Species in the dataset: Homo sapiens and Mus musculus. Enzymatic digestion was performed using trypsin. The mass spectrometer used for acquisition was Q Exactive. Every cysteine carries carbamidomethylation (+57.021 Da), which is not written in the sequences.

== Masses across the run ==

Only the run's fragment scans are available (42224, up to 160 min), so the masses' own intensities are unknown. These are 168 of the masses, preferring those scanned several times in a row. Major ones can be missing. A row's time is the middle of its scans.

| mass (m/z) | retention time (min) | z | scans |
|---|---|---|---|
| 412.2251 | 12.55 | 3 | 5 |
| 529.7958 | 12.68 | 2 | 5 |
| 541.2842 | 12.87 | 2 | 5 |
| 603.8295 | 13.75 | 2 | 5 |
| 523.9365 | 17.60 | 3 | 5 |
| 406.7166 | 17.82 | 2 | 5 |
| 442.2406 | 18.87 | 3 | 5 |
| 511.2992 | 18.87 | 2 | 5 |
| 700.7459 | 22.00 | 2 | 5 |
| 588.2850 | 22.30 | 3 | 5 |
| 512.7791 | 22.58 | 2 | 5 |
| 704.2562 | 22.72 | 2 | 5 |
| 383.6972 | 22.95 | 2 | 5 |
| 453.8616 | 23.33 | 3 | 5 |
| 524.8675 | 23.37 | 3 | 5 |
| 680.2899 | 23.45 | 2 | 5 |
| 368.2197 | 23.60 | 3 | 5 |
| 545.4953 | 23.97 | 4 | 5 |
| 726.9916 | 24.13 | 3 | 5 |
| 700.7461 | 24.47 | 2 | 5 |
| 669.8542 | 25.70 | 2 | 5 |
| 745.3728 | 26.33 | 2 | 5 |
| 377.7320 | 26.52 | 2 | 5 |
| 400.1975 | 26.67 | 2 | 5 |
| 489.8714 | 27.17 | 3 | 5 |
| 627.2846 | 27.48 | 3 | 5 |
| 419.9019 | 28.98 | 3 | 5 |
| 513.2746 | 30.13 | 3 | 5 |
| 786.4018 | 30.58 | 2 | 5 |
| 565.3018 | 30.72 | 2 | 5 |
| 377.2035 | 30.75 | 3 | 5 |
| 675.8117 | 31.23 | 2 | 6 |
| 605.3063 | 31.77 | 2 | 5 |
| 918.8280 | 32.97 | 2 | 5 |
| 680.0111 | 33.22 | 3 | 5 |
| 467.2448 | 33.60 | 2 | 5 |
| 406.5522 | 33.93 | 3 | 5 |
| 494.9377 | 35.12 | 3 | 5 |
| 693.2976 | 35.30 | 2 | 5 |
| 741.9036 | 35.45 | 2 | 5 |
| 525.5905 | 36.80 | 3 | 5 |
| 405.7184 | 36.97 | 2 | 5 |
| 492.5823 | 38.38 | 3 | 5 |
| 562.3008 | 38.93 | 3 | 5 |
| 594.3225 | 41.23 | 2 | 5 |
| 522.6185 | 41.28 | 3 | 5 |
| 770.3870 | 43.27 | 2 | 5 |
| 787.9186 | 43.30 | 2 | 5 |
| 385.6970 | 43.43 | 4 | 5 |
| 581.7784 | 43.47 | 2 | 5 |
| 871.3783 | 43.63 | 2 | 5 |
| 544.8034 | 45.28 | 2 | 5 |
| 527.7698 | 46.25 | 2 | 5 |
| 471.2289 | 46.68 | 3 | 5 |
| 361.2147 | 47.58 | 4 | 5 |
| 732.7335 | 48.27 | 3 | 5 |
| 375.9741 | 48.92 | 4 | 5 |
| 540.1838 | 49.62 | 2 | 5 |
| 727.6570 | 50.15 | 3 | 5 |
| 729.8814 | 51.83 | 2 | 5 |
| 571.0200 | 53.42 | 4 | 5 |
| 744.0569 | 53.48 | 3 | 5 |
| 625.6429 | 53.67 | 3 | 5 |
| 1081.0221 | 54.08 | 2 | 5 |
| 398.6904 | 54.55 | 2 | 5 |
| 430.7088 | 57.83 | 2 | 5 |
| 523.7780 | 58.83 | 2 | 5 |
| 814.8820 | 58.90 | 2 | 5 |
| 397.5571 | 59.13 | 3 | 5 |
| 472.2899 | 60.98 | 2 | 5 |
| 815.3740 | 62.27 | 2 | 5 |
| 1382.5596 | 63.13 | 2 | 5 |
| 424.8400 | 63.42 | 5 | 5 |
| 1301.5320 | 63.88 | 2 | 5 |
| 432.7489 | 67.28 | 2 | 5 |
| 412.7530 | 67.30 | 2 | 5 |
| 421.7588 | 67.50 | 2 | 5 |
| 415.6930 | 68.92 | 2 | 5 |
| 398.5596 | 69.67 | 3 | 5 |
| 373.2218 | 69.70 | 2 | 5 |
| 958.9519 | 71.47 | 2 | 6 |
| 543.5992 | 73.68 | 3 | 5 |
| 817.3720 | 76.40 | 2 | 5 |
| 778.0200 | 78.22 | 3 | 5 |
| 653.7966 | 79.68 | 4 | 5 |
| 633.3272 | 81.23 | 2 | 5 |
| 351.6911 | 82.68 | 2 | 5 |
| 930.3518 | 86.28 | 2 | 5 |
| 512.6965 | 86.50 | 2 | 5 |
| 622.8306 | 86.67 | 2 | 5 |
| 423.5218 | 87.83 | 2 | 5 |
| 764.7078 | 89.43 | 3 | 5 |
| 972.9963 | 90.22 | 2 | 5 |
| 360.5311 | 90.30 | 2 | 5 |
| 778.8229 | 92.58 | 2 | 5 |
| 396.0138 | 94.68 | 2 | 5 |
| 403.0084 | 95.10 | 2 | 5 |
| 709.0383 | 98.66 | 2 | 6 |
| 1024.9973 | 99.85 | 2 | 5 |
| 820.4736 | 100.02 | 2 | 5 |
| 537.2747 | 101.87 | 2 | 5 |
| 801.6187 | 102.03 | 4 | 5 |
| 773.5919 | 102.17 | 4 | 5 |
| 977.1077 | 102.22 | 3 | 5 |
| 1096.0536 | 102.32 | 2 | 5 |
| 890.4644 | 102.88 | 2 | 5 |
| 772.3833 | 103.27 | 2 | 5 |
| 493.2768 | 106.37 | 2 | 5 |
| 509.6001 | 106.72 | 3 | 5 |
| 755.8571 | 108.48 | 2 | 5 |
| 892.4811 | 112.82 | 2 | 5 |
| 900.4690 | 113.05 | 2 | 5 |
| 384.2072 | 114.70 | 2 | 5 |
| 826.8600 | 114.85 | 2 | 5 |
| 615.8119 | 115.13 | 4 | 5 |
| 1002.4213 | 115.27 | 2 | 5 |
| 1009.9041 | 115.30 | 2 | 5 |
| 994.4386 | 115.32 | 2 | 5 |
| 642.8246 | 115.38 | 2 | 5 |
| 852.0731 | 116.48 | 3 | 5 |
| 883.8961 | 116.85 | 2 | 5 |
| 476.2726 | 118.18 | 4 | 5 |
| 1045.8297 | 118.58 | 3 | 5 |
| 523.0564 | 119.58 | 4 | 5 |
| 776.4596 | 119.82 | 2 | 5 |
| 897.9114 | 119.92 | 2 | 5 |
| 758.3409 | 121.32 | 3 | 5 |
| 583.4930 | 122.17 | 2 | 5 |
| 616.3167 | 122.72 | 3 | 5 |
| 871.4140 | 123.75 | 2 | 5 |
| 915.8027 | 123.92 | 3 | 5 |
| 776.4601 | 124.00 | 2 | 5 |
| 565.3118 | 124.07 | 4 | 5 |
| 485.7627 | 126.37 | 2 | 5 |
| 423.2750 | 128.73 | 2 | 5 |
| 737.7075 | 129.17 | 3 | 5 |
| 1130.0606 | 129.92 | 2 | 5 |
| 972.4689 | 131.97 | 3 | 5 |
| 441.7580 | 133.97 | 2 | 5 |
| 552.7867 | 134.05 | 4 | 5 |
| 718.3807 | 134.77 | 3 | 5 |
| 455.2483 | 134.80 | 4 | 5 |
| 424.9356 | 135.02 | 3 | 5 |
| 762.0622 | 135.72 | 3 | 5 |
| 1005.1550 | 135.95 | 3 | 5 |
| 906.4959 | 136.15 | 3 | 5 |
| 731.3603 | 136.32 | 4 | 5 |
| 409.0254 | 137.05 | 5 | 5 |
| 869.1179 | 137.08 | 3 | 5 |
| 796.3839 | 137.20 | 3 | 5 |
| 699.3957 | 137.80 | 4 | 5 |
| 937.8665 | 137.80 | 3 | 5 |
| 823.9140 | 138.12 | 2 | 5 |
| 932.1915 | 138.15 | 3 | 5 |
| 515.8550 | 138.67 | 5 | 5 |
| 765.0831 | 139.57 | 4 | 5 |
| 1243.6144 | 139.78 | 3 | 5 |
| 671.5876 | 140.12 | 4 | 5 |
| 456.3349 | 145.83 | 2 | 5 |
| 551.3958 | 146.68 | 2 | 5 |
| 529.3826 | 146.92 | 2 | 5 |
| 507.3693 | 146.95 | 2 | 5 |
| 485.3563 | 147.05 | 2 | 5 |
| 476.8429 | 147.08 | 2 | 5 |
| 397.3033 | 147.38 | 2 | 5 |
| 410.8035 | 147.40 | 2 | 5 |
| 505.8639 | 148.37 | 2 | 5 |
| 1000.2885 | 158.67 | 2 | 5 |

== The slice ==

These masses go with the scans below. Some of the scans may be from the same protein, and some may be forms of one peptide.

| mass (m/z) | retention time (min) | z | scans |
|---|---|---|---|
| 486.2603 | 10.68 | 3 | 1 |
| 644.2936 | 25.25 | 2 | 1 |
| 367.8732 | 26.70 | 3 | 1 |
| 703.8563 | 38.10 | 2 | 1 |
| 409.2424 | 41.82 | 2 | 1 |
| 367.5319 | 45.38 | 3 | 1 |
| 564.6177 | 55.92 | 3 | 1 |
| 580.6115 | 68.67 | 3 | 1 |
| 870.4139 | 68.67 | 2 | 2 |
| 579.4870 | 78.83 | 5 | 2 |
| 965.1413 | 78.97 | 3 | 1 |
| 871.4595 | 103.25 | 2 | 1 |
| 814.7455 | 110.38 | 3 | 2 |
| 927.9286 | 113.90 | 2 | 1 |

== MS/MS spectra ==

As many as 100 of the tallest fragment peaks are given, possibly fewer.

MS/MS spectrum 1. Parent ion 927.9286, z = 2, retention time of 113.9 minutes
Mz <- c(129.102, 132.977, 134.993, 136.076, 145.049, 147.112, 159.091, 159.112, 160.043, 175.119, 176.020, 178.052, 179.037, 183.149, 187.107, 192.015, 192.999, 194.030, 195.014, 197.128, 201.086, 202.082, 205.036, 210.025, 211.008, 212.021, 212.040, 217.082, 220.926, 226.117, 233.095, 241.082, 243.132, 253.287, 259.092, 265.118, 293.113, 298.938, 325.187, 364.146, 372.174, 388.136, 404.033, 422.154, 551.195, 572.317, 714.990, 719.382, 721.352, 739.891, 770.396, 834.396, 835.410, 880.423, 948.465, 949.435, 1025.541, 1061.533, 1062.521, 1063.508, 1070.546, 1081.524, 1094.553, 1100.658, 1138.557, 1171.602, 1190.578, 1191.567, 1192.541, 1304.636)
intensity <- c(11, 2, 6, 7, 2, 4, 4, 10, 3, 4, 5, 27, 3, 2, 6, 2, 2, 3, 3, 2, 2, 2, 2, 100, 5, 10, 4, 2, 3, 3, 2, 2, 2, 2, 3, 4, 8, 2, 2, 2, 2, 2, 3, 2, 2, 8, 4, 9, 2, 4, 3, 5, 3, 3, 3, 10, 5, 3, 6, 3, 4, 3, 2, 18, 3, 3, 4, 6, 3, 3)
Best match: YEEELEIN[+0.9840]DFPQTAR [98%]
Fragment assignments: immonium Y (136.076), y1 (175.119), a2 (265.118), b2 (293.113), b3 (422.154), b4 (551.195), y5 (572.317), y6 (719.382), y8 (949.435), y9 (1062.521), y10 (1191.567), y11 (1304.636)

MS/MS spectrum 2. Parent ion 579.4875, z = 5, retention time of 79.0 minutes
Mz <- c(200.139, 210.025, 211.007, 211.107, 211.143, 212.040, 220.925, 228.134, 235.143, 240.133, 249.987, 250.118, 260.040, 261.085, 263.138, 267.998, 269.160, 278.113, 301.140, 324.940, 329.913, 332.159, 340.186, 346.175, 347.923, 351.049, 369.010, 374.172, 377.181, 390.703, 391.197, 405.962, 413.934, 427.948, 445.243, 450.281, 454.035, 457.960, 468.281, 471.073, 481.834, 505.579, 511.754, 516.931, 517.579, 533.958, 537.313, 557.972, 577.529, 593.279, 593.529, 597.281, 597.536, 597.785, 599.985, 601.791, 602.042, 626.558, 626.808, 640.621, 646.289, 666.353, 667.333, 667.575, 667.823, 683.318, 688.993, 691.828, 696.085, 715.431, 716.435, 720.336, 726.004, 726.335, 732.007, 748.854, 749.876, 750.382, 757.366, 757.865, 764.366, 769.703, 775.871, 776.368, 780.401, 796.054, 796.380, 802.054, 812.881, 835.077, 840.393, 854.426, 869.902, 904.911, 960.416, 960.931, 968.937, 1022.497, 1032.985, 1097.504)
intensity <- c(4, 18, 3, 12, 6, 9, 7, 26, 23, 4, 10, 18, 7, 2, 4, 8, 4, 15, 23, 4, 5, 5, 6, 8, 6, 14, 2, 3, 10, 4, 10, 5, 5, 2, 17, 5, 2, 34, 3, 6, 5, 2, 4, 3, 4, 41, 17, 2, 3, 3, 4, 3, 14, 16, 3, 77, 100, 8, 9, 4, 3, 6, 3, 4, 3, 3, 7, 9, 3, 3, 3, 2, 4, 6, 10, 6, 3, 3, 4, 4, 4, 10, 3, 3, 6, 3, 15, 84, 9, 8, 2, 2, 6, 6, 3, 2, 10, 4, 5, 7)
Best match: LNYVPLEKQEEERQDGGQNESFKR [99%]
Fragment assignments: a2 (200.139), b2-NH3 (211.107), b2 (228.134), y4^2+ (269.160), int PLE (340.186), b3-NH3 (374.172), int NYV (377.181), y6^2+ (390.703), b3 (391.197), y3 (450.281), int PLEK (468.281), y9^2+ (511.754), y13^3+ (517.579), y4 (537.313), y16^3+ (646.289), y5 (666.353), y17^3+ (688.993), y18^3+ (732.007), y19^3+ (769.703), y13^2+ (775.871), y13^2+ 13C (776.368), y6 (780.401), y20^3+ (802.054), y21^3+ (835.077), y14^2+ (840.393), y15^2+ (904.911), y16-NH3^2+ (960.416), y16^2+ (968.937), y9 (1022.497), y17^2+ (1032.985), y18^2+ (1097.504)

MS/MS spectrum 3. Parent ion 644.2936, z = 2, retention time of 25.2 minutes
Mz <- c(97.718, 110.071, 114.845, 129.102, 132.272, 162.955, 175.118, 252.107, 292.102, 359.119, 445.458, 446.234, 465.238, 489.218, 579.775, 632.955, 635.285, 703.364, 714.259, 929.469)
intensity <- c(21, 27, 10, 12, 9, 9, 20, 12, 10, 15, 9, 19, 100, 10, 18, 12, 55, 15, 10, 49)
Best match: EGGDPEEKGVDR [90%]
Fragment assignments: y1 (175.118), b4 (359.119), y4 (446.234), y8^2+ (465.238), y11^2+ (579.775), precursor-H2O^2+ (635.285), y6 (703.364), b7 (714.259), y8 (929.469)

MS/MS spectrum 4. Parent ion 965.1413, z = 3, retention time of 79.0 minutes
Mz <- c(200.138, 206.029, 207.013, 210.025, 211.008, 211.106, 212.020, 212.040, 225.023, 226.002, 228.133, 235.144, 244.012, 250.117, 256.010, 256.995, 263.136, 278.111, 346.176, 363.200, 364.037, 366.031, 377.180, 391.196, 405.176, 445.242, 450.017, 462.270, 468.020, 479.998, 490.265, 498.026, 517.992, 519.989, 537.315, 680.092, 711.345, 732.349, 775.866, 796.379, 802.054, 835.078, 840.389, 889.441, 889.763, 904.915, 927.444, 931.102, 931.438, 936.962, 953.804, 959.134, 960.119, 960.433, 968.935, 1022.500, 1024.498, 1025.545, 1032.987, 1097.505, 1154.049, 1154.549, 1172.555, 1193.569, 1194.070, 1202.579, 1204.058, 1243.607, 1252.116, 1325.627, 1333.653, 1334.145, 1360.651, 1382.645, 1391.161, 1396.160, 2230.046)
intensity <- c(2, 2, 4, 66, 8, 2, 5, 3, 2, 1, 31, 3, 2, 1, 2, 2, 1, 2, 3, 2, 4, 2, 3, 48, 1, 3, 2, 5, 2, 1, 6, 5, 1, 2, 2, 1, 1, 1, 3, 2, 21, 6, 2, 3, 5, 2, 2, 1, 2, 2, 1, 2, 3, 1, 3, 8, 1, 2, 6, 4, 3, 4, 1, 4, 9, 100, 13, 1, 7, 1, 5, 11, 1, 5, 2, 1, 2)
The same neutral mass as scan 2, at another charge and at about the same time. Shared peaks include scan 2's y9, y13^2+, y14^2+, y15^2+, y16^2+, y17^2+, y18^2+ and y21^3+.
Best match: LNYVPLEKQEEERQDGGQNESFKR [99%]
Fragment assignments: a2 (200.138), b2-NH3 (211.106), b2 (228.133), int YV-CO (235.144), int NY-CO (250.117), int YV (263.136), int NY (278.111), a3 (363.200), int NYV (377.180), b3 (391.196), a4 (462.270), b4 (490.265), y4 (537.315), y12^2+ (711.345), y13^2+ (775.866), y21^3+ (835.078), y14^2+ (840.389), y15^2+ (904.915), b15-H2O^2+ (927.444), precursor-H2O^3+ (959.134), y16-NH3^2+ (960.433), y16^2+ (968.935), y9 (1022.500), y17^2+ (1032.987), y18^2+ (1097.505), y19^2+ (1154.049), y19^2+ 13C (1154.549), y20-H2O^2+ (1193.569), y20-NH3^2+ (1194.070), y20^2+ (1202.579), y21-NH3^2+ (1243.607), y21^2+ (1252.116), y22^2+ (1333.653), y22^2+ 13C (1334.145)

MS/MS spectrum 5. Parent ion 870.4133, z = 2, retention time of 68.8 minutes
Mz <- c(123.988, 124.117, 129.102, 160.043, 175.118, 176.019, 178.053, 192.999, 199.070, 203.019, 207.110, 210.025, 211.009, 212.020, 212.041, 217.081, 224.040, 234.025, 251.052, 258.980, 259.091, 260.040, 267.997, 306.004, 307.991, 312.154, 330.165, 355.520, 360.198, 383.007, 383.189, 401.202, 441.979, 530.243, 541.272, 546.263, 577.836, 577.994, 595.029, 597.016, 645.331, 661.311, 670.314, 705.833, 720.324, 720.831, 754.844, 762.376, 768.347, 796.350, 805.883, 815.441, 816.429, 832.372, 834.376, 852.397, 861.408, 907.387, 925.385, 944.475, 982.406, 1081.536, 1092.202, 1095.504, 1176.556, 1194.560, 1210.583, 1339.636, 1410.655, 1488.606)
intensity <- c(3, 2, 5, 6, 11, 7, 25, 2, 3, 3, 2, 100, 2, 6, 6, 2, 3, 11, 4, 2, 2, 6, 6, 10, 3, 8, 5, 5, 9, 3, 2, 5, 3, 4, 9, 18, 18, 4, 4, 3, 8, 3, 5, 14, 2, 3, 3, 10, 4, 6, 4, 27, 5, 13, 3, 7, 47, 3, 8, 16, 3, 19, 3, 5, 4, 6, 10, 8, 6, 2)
Best match: ESLAEEHEGLVGEGQR [99%]
Fragment assignments: y1 (175.118), b2-H2O (199.070), b2 (217.081), int EE (259.091), b3-H2O (312.154), b3 (330.165), y3 (360.198), b4-H2O (383.189), b4 (401.202), b5 (530.243), y10^2+ (541.272), y5 (546.263), y6 (645.331), y12-H2O^2+ (661.311), y12^2+ (670.314), y13^2+ (705.833), y14^2+ (762.376), a7 (768.347), b7 (796.350), y15^2+ (805.883), y8 (815.441), precursor-H2O^2+ (861.408), b8-H2O (907.387), b8 (925.385), y9 (944.475), b9 (982.406), y10 (1081.536), b10 (1095.504), b11-H2O (1176.556), b11 (1194.560), y11 (1210.583), y12 (1339.636), y13 (1410.655)

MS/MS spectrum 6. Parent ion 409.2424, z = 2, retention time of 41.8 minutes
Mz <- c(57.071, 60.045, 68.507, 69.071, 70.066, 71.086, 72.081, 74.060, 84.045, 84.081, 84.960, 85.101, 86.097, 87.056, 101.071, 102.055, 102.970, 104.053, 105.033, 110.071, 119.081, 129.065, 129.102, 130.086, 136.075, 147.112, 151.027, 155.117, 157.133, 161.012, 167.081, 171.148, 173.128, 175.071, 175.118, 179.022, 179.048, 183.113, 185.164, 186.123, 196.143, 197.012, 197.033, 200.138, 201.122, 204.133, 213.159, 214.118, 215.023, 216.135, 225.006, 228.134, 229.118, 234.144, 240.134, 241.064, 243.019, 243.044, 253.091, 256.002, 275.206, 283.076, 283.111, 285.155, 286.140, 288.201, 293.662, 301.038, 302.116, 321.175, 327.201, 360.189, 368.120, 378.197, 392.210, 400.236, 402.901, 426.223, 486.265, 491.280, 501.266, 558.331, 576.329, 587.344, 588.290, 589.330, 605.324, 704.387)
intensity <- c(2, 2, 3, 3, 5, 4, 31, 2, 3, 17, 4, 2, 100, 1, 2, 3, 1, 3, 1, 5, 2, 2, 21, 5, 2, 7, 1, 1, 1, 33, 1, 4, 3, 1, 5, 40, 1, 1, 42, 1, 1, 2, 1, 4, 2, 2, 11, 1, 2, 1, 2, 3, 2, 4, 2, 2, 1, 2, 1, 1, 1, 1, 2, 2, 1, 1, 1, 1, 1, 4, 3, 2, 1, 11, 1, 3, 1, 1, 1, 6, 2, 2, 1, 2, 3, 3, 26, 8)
Best match: IVNLGSSK [99%]
Fragment assignments: immonium S (60.045), immonium V (72.081), immonium K-NH3 (84.081), immonium L/I (86.097), immonium N (87.056), y1-H2O (129.102), y1-NH3 (130.086), y1 (147.112), int SS (175.071), a2 (185.164), int VN-CO (186.123), int NL-CO (200.138), b2 (213.159), int VN (214.118), y2-H2O (216.135), int NL (228.134), y2 (234.144), int NLG (285.155), y3 (321.175), b3 (327.201), y4-H2O (360.189), y4 (378.197), precursor-H2O^2+ (400.236), y5 (491.280), y6 (605.324), y7 (704.387)

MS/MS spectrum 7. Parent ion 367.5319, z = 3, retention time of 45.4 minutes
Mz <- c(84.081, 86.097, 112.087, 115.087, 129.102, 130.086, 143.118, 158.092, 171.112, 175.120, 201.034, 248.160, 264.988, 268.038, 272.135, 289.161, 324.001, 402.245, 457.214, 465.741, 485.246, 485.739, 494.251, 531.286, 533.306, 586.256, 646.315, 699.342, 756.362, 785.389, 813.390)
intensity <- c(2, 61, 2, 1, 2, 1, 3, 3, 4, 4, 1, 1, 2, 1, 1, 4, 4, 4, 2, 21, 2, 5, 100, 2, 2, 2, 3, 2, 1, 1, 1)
Best match: LGGARDELGGR [99%]
Fragment assignments: immonium L/I (86.097), immonium R-NH3 (112.087), a2 (143.118), y1-NH3 (158.092), b2 (171.112), y1 (175.120), y3-NH3 (272.135), y3 (289.161), y4 (402.245), y9^2+ (465.741), y10-H2O^2+ (485.246), y10-NH3^2+ (485.739), y10^2+ (494.251), y5 (531.286), y6 (646.315), b7 (699.342), y7-NH3 (785.389)

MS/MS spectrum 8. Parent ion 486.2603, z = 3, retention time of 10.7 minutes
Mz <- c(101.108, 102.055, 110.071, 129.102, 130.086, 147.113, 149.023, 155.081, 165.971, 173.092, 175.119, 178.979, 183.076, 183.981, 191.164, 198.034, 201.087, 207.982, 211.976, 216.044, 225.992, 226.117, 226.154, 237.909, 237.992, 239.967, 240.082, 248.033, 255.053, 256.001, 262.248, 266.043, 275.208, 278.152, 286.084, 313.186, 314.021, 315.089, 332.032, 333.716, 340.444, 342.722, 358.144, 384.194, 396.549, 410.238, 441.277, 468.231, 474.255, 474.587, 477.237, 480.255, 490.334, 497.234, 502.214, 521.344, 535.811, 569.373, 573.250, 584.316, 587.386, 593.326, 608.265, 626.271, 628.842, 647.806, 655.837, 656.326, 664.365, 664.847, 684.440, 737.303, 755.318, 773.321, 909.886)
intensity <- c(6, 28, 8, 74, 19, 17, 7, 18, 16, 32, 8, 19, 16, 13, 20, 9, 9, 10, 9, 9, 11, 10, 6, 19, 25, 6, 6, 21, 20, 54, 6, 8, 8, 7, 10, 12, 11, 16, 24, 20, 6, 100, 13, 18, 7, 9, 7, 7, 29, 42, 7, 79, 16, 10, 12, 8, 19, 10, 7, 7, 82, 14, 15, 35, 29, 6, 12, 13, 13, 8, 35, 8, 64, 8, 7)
Best match: EAADKEEPPSKKK [99%]
Fragment assignments: immonium K (101.108), a1 (102.055), y1-H2O (129.102), y1-NH3 (130.086), y1 (147.113), a2 (173.092), b2-H2O (183.076), b2 (201.087), y2 (275.208), int PSK (313.186), y6-H2O^2+ (333.716), y6^2+ (342.722), int PPSK (410.238), precursor-H2O^3+ (480.255), y4 (490.334), b5-H2O (497.234), int DKEE (502.214), y9^2+ (535.811), y5-H2O (569.373), y10-H2O^2+ (584.316), y5 (587.386), y10^2+ (593.326), b6-H2O (626.271), y11^2+ (628.842), b12^2+ (655.837), y12^2+ (664.365), y6 (684.440), b7-H2O (755.318), b7 (773.321)

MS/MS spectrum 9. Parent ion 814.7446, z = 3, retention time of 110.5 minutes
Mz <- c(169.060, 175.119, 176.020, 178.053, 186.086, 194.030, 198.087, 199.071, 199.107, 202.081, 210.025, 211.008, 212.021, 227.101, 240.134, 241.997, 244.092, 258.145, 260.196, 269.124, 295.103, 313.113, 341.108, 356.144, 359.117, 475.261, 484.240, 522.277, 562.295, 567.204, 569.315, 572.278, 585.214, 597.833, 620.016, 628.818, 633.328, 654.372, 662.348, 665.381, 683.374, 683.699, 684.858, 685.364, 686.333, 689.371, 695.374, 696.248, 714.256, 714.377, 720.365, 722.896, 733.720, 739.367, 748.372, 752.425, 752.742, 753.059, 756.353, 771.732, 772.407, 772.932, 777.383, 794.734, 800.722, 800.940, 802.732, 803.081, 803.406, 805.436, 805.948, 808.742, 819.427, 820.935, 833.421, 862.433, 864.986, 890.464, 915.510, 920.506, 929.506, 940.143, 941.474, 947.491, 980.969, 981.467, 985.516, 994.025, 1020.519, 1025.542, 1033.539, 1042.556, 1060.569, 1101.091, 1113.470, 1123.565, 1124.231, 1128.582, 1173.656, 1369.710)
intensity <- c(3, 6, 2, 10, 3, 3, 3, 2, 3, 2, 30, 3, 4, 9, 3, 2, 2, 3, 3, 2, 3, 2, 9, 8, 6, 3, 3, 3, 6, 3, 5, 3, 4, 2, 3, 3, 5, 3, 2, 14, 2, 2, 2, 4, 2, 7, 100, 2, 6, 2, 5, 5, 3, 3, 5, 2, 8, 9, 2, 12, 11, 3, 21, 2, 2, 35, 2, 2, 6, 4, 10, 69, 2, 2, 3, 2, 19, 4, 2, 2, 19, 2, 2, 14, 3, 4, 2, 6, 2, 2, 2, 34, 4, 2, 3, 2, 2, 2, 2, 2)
Relative to scan 3, the neutral mass is about 1154.64 Da heavier. Recurring here: scan 3's b4, b7 and y1. Shifted by that mass, divided by the ion's charge: that scan's y8^2+ to 1042.556 (y21^2+ here).
Best match: EGGDPEEKGVDRLLGLGSASGSVGR [99%]
Fragment assignments: b2-H2O (169.060), y1 (175.119), int PE-CO (199.107), int PE (227.101), int EK-H2O (240.134), b3 (244.092), int EK (258.145), b4-H2O (341.108), int PEE (356.144), b4 (359.117), y5 (475.261), int PEEK (484.240), y12-NH3^2+ (522.277), y6 (562.295), b6-H2O (567.204), b6 (585.214), y7 (633.328), y14^2+ (665.381), b7-H2O (696.248), b7 (714.256), y15-NH3^2+ (714.377), y8 (720.365), y15^2+ (722.896), y22^3+ (733.720), b14-H2O^2+ (739.367), b14^2+ (748.372), y24^3+ (771.732), y9 (777.383), y17^2+ (800.940), precursor-H2O^3+ (808.742), b16^2+ (833.421), y18^2+ (864.986), y10 (890.464), y19-H2O^2+ (920.506), y19^2+ (929.506), y11 (947.491), y20-NH3^2+ (985.516), y20^2+ (994.025), y21-H2O^2+ (1033.539), y21^2+ (1042.556), y12 (1060.569), b11 (1113.470), y23^2+ (1128.582), y13 (1173.656)

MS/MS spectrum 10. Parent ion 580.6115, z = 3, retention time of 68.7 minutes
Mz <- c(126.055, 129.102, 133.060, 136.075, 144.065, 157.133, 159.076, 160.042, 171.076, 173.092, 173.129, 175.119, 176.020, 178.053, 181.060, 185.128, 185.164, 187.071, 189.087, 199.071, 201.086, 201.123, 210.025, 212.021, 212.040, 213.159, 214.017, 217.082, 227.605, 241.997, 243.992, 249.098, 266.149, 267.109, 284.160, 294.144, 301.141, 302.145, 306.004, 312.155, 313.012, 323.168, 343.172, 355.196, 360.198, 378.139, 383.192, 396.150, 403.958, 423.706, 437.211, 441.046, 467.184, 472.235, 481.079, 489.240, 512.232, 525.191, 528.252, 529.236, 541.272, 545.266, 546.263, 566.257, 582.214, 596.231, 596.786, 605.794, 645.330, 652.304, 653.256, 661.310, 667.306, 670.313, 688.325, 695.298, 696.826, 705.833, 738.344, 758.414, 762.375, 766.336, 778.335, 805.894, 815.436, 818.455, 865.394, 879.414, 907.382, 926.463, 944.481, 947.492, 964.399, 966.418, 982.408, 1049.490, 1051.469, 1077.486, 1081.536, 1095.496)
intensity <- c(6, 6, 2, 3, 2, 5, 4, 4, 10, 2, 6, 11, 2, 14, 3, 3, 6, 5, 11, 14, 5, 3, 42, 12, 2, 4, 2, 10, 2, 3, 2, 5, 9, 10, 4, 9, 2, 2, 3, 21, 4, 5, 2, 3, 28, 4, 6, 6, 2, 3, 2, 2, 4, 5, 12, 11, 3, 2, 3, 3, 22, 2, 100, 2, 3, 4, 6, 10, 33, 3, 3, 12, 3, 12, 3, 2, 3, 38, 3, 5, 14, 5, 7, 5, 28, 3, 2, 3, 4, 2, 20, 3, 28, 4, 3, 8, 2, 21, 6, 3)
The same neutral mass as scan 5, at another charge and at about the same time. Recurring here: scan 5's y8, y9, y10, y10^2+, y12^2+, y13^2+, y14^2+ and y15^2+.
Best match: ESLAEEHEGLVGEGQR [99%]
Fragment assignments: int LA-CO (157.133), int EG-CO (159.076), int AE-CO (173.092), int SL-CO (173.129), y1 (175.119), int LA (185.128), int LV-CO (185.164), int EG (187.071), a2 (189.087), b2-H2O (199.071), int AE (201.086), int SL (201.123), int LV (213.159), b2 (217.082), int EH-H2O (249.098), int EH (267.109), b3-H2O (312.155), y6^2+ (323.168), y3-NH3 (343.172), y3 (360.198), int EEH-H2O (378.139), b4-H2O (383.192), int EEH (396.150), int HEGL (437.211), y4 (489.240), b5-H2O (512.232), int EEHE (525.191), y5-H2O (528.252), y5-NH3 (529.236), y10^2+ (541.272), y5 (546.263), y11-H2O^2+ (596.786), y11^2+ (605.794), y6 (645.330), y12-H2O^2+ (661.310), y12^2+ (670.313), y13-H2O^2+ (696.826), y13^2+ (705.833), y7 (758.414), y14^2+ (762.375), b7-H2O (778.335), y15^2+ (805.894), y8 (815.436), b8-H2O (907.382), y9-H2O (926.463), y9 (944.481), b9-H2O (964.399), b9 (982.408), b10-H2O (1077.486), y10 (1081.536), b10 (1095.496)

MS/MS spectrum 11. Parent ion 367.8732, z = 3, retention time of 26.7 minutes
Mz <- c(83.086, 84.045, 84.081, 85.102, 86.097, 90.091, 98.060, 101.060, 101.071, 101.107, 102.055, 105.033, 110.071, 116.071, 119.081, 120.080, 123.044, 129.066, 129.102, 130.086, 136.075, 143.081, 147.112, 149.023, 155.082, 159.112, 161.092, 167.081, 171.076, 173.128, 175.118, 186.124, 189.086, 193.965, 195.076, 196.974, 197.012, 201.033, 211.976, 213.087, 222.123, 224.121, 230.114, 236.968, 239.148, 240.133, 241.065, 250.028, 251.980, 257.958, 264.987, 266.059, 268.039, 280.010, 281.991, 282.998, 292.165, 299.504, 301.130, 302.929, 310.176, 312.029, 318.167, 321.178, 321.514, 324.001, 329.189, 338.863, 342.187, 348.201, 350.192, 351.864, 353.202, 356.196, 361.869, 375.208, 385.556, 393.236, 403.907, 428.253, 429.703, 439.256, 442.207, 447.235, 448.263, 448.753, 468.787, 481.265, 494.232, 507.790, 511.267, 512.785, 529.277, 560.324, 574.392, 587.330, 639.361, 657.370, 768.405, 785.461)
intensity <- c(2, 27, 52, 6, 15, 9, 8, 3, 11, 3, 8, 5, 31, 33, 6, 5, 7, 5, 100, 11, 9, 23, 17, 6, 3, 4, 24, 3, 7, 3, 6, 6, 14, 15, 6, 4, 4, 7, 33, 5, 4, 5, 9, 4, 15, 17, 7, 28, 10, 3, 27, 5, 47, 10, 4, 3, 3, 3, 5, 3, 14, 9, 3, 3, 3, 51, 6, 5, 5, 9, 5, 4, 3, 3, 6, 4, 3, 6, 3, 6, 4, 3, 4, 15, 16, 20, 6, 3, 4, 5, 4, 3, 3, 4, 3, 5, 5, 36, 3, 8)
Best match: STQKPLHYK [99%]
Fragment assignments: immonium Q-NH3 (84.045), immonium K-NH3 (84.081), immonium L/I (86.097), immonium Q (101.071), immonium K (101.107), immonium H (110.071), y1-H2O (129.102), y1-NH3 (130.086), immonium Y (136.075), y1 (147.112), a2 (161.092), b2-H2O (171.076), b2 (189.086), y3^2+ (224.121), y2-H2O (292.165), y2 (310.176), y5^2+ (329.189), y8^3+ (338.863), int PLH (348.201), precursor-H2O^3+ (361.869), y6^2+ (393.236), y3 (447.235), y7-NH3^2+ (448.753), y8^2+ (507.790), int PLHY (511.267), y4 (560.324), y5 (657.370), y6 (785.461)

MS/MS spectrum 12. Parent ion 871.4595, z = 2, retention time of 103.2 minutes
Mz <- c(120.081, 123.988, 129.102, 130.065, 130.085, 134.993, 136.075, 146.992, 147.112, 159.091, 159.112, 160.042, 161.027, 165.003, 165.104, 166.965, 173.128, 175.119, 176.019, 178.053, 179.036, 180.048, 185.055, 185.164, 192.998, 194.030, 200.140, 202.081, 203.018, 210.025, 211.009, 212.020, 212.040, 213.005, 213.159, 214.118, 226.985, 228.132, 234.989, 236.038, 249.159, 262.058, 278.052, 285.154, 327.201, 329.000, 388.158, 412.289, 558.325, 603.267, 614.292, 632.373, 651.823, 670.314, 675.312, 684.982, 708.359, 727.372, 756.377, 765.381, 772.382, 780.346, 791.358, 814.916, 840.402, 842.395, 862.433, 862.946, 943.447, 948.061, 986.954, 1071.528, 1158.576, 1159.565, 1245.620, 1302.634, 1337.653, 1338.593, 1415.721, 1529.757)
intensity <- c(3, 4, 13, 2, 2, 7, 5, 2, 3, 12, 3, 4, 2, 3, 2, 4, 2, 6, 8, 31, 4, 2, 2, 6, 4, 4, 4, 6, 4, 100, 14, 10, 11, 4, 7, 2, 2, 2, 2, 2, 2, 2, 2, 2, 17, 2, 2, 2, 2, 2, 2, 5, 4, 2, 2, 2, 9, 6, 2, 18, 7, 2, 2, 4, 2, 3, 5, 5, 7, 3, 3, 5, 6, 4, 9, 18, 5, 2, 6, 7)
Against scan 6, the neutral mass is about 924.43 Da heavier. Shared peaks include scan 6's b2 and b3. Moved by the same mass: that scan's y2 to 1158.576 (y9 here), y3 to 1245.620 (y10 here), y4 to 1302.634 (y11 here), y5 to 1415.721 (y12 here), y6 to 1529.757 (y13 here).
Best match: IVNLGSSKTDLFYER [99%]
Fragment assignments: immonium F (120.081), immonium Y (136.075), y1 (175.119), a2 (185.164), b2 (213.159), int NLG (285.154), b3 (327.201), y4 (614.292), y11^2+ (651.823), y12^2+ (708.359), y5 (727.372), y13-H2O^2+ (756.377), y13^2+ (765.381), y14^2+ (814.916), y6 (842.395), precursor-NH3^2+ (862.946), y7 (943.447), y9 (1158.576), y10 (1245.620), y11 (1302.634), y12 (1415.721), y13 (1529.757)

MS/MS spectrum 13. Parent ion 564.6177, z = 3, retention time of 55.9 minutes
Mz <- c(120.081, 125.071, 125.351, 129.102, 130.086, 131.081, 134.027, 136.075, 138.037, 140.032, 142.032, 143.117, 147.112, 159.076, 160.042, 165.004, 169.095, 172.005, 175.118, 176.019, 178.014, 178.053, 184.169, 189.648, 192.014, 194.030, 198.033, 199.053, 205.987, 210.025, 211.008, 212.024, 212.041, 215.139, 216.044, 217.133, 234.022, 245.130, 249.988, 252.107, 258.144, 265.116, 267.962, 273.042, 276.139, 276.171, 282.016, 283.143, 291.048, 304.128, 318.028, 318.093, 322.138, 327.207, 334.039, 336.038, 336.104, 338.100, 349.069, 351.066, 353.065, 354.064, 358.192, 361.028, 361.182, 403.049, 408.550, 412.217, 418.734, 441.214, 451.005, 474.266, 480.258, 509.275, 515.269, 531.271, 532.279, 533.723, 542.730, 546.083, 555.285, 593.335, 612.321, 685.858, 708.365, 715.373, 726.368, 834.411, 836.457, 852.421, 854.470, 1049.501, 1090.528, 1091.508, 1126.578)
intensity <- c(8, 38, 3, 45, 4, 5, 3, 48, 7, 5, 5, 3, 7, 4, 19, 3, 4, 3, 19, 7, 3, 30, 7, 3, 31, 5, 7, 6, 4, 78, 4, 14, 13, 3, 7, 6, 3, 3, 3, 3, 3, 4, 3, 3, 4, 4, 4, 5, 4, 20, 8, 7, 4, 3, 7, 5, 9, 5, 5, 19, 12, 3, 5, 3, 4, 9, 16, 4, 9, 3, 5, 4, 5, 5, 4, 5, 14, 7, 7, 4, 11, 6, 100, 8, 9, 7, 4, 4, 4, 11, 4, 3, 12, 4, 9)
Best match: GTYFPPGKEPKEGER [99%]
Fragment assignments: immonium F (120.081), a2 (131.081), immonium Y (136.075), b2 (159.076), y1 (175.118), b3-H2O (304.128), b3 (322.138), y6^2+ (358.192), y3 (361.182), int PGKE (412.217), y9^2+ (515.269), y10-NH3^2+ (555.285), y11^2+ (612.321), y12^2+ (685.858), y6 (715.373), y10 (1126.578)
Probable second peptide in the scan: YEKDIAAYR, 2+, precursor 564.79. Ions: y4 (480.258), y5 (593.335), y6 (708.365), y7 (836.457)

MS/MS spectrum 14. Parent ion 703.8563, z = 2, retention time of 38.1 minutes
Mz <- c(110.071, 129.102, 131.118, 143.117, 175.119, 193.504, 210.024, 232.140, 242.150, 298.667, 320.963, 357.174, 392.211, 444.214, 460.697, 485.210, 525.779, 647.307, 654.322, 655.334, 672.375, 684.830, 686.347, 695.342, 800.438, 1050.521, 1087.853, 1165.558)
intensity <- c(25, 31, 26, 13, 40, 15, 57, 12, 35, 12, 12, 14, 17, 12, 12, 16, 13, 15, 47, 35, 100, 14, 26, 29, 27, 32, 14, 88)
Best match: LQN[+0.9840]SYQPTNKGR [99%]
Fragment assignments: y1 (175.119), y2 (232.140), b2 (242.150), b3 (357.174), y7-NH3^2+ (392.211), b4 (444.214), y9^2+ (525.779), y11^2+ (647.307), y6 (672.375), precursor-NH3^2+ (695.342), y7 (800.438), y9 (1050.521), y10 (1165.558)

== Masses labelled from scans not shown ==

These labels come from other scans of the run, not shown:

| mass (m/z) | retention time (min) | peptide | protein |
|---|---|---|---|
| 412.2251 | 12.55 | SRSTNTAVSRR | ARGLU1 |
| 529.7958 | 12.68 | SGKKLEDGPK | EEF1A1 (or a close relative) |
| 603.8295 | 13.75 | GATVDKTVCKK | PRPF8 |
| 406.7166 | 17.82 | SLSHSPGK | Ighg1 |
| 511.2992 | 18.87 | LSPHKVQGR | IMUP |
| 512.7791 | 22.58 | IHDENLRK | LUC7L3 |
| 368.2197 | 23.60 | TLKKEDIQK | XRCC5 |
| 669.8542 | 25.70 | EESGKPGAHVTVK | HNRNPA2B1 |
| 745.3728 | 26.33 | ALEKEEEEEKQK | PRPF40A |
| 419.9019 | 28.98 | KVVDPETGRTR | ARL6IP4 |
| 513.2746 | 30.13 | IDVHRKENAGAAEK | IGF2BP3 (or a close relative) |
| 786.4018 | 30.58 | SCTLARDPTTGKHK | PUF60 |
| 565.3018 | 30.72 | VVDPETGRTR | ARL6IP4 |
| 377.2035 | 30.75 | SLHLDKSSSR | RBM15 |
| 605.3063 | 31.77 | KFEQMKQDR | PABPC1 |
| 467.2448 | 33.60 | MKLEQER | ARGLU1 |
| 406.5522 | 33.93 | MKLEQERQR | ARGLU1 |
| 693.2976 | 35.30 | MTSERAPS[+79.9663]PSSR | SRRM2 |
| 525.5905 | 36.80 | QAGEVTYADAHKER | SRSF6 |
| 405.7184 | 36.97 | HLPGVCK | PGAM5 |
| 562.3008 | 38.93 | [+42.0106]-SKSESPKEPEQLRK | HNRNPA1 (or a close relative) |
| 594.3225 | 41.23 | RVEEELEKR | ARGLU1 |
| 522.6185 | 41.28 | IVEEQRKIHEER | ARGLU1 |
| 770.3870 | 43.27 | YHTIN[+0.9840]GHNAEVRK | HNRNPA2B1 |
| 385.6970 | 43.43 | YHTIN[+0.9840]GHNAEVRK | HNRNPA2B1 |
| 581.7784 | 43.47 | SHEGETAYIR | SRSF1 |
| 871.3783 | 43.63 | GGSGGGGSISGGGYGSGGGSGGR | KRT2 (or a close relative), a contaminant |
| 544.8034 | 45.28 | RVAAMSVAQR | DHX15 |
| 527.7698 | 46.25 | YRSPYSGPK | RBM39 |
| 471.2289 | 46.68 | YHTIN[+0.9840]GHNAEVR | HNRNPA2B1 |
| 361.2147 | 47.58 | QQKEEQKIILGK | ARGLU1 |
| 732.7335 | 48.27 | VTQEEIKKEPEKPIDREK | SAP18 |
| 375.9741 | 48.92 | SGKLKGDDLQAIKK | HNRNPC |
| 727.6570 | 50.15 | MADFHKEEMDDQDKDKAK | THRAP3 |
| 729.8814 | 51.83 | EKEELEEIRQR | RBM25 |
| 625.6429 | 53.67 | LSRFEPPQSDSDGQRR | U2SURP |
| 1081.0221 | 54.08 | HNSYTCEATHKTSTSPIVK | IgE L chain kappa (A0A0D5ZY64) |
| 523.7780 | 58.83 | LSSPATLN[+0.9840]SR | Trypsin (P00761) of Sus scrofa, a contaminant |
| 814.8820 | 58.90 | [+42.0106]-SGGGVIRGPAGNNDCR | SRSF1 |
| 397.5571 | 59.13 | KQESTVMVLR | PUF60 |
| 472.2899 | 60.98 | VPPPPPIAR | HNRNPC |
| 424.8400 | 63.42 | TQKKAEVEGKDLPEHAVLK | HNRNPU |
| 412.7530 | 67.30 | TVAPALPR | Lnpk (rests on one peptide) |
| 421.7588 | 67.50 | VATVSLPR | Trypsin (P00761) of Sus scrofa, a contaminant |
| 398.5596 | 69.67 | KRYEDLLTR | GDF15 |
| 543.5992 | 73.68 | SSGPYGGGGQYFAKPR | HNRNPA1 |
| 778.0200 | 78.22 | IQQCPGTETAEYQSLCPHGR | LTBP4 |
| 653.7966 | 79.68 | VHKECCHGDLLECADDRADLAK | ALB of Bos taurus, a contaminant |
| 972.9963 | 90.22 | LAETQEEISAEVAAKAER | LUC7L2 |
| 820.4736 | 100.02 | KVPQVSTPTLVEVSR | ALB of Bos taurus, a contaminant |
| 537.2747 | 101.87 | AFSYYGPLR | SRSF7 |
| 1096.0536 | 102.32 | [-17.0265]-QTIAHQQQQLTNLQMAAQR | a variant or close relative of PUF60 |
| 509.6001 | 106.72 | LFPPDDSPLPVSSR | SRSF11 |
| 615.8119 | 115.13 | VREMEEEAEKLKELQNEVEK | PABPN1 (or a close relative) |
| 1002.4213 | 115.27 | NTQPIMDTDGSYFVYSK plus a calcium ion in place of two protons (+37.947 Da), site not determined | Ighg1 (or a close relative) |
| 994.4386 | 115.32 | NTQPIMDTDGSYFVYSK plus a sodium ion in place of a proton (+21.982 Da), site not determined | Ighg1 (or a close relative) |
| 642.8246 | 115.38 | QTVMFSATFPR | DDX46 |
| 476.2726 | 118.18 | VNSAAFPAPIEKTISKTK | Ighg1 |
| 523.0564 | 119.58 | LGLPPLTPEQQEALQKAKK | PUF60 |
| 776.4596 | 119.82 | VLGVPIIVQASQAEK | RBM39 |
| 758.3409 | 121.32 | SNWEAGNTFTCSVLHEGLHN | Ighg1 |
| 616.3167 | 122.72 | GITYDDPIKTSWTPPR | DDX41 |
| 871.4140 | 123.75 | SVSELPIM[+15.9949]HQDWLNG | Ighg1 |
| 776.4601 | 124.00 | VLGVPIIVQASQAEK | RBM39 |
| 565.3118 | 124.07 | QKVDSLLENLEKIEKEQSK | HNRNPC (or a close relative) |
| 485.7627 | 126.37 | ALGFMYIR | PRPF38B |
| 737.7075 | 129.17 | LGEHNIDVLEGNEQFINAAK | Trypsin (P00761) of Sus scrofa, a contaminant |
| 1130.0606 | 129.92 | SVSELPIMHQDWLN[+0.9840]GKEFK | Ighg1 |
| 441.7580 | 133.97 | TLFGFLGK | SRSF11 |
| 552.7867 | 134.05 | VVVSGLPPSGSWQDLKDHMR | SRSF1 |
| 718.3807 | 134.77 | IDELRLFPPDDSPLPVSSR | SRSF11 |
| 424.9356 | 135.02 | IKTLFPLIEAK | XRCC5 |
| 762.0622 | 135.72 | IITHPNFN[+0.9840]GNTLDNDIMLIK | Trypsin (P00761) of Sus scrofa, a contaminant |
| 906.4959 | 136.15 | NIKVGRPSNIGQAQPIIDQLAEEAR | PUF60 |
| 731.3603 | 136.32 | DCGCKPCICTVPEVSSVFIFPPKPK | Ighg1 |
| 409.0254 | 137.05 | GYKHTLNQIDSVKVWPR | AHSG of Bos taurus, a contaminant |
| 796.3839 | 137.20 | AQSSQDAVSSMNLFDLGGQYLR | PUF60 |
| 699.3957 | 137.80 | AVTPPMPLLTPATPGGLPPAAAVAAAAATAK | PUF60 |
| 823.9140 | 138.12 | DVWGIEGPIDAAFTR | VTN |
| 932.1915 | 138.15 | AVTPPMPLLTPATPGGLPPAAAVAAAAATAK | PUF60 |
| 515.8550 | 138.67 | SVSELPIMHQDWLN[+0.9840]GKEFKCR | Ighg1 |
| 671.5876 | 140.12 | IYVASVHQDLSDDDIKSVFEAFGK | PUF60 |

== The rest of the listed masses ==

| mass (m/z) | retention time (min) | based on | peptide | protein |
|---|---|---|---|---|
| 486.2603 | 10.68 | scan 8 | EAADKEEPPSKKK | CPSF1 |
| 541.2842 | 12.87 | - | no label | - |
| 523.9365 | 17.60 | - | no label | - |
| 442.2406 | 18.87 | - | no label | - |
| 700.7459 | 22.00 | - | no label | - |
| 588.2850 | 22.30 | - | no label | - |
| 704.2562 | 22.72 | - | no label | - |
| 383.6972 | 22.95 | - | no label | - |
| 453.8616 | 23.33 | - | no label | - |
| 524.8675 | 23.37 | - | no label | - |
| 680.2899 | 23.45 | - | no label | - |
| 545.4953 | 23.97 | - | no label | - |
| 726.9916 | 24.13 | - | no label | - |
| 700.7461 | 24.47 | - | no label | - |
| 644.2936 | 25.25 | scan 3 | EGGDPEEKGVDR | MMTAG2 |
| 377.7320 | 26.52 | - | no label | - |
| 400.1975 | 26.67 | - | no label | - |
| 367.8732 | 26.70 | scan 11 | STQKPLHYK | PPIG |
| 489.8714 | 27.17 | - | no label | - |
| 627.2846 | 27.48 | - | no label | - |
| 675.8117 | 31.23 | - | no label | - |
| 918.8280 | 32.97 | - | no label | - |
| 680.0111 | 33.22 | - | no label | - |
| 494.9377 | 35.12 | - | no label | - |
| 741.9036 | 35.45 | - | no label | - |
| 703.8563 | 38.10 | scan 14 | LQN[+0.9840]SYQPTNKGR | DDX46 |
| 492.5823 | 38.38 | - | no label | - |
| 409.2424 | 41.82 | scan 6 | IVNLGSSK | PHF5A |
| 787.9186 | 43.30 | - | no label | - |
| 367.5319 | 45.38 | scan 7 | LGGARDELGGR | CPSF1 |
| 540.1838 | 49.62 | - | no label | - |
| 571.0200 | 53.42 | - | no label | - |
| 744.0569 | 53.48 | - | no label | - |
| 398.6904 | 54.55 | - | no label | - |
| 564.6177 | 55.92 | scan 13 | GTYFPPGKEPKEGER | DDX46 |
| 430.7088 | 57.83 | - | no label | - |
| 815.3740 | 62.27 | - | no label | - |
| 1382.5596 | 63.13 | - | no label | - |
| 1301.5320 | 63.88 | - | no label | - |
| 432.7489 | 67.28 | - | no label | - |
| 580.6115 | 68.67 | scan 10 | ESLAEEHEGLVGEGQR | CPSF1 |
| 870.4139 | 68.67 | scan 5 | ESLAEEHEGLVGEGQR | CPSF1 |
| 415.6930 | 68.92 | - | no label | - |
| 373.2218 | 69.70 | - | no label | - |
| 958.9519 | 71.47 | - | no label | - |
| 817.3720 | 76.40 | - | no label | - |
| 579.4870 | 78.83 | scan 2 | LNYVPLEKQEEERQDGGQNESFKR | DDX46 |
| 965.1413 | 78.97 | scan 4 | LNYVPLEKQEEERQDGGQNESFKR | DDX46 |
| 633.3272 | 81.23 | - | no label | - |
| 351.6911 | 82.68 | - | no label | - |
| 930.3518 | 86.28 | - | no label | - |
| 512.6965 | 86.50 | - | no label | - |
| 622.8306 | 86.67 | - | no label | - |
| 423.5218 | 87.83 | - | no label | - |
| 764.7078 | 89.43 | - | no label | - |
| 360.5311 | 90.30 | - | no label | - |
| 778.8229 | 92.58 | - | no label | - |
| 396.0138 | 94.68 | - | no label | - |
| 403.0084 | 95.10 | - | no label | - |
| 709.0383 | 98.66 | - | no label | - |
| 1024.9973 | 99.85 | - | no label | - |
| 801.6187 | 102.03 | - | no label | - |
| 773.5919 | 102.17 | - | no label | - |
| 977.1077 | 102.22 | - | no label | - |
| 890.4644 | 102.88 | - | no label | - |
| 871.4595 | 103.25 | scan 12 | IVNLGSSKTDLFYER | PHF5A |
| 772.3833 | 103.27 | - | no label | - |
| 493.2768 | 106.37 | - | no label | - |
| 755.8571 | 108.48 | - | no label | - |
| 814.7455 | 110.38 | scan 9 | EGGDPEEKGVDRLLGLGSASGSVGR | MMTAG2 |
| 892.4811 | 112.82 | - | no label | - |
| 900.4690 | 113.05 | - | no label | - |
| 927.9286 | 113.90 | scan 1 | YEEELEIN[+0.9840]DFPQTAR | DDX46 |
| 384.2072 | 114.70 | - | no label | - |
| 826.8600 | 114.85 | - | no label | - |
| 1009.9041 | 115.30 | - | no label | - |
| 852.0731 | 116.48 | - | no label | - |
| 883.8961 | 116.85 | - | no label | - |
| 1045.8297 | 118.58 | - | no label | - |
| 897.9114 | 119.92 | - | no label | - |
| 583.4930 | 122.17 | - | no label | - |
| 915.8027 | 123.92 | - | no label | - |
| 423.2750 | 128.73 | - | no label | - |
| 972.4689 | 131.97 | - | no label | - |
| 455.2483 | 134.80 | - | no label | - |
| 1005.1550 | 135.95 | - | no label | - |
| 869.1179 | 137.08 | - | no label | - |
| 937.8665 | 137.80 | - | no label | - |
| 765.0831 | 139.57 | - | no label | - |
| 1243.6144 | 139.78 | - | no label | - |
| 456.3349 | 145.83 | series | likely an ethoxylated polymer, one of a series 44.026 Da apart in neutral mass | - |
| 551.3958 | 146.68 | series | likely an ethoxylated polymer, one of a series 44.026 Da apart in neutral mass | - |
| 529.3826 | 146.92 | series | likely an ethoxylated polymer, one of a series 44.026 Da apart in neutral mass | - |
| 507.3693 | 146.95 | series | likely an ethoxylated polymer, one of a series 44.026 Da apart in neutral mass | - |
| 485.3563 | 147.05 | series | likely an ethoxylated polymer, one of a series 44.026 Da apart in neutral mass | - |
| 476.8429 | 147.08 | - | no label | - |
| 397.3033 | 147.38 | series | likely an ethoxylated polymer, one of a series 44.026 Da apart in neutral mass | - |
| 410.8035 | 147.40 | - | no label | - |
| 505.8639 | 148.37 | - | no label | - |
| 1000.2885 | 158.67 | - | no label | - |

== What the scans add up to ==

- Scans 1, 2, 4, 13 and 14: 4 peptides of Probable ATP-dependent RNA helicase DDX46 (DDX46, Q7L014). These scans cover residues 908-946, 970-984 and 1016-1027 of its 1031 residues.
- Scans 3 and 9: 2 peptides of Multiple myeloma tumor-associated protein 2 (MMTAG2, Q9BU76). These scans cover residues 106-130 of its 263 residues.
- Scans 5, 7, 8 and 10: 3 peptides of Cleavage and polyadenylation specificity factor subunit 1 (CPSF1, Q10570). These scans cover residues 167-182, 410-422 and 714-724 of its 1443 residues.
- Scans 6 and 12: 2 peptides of PHD finger-like domain-containing protein 5A (PHF5A, Q7RTV0). These scans cover residues 88-102 of its 110 residues.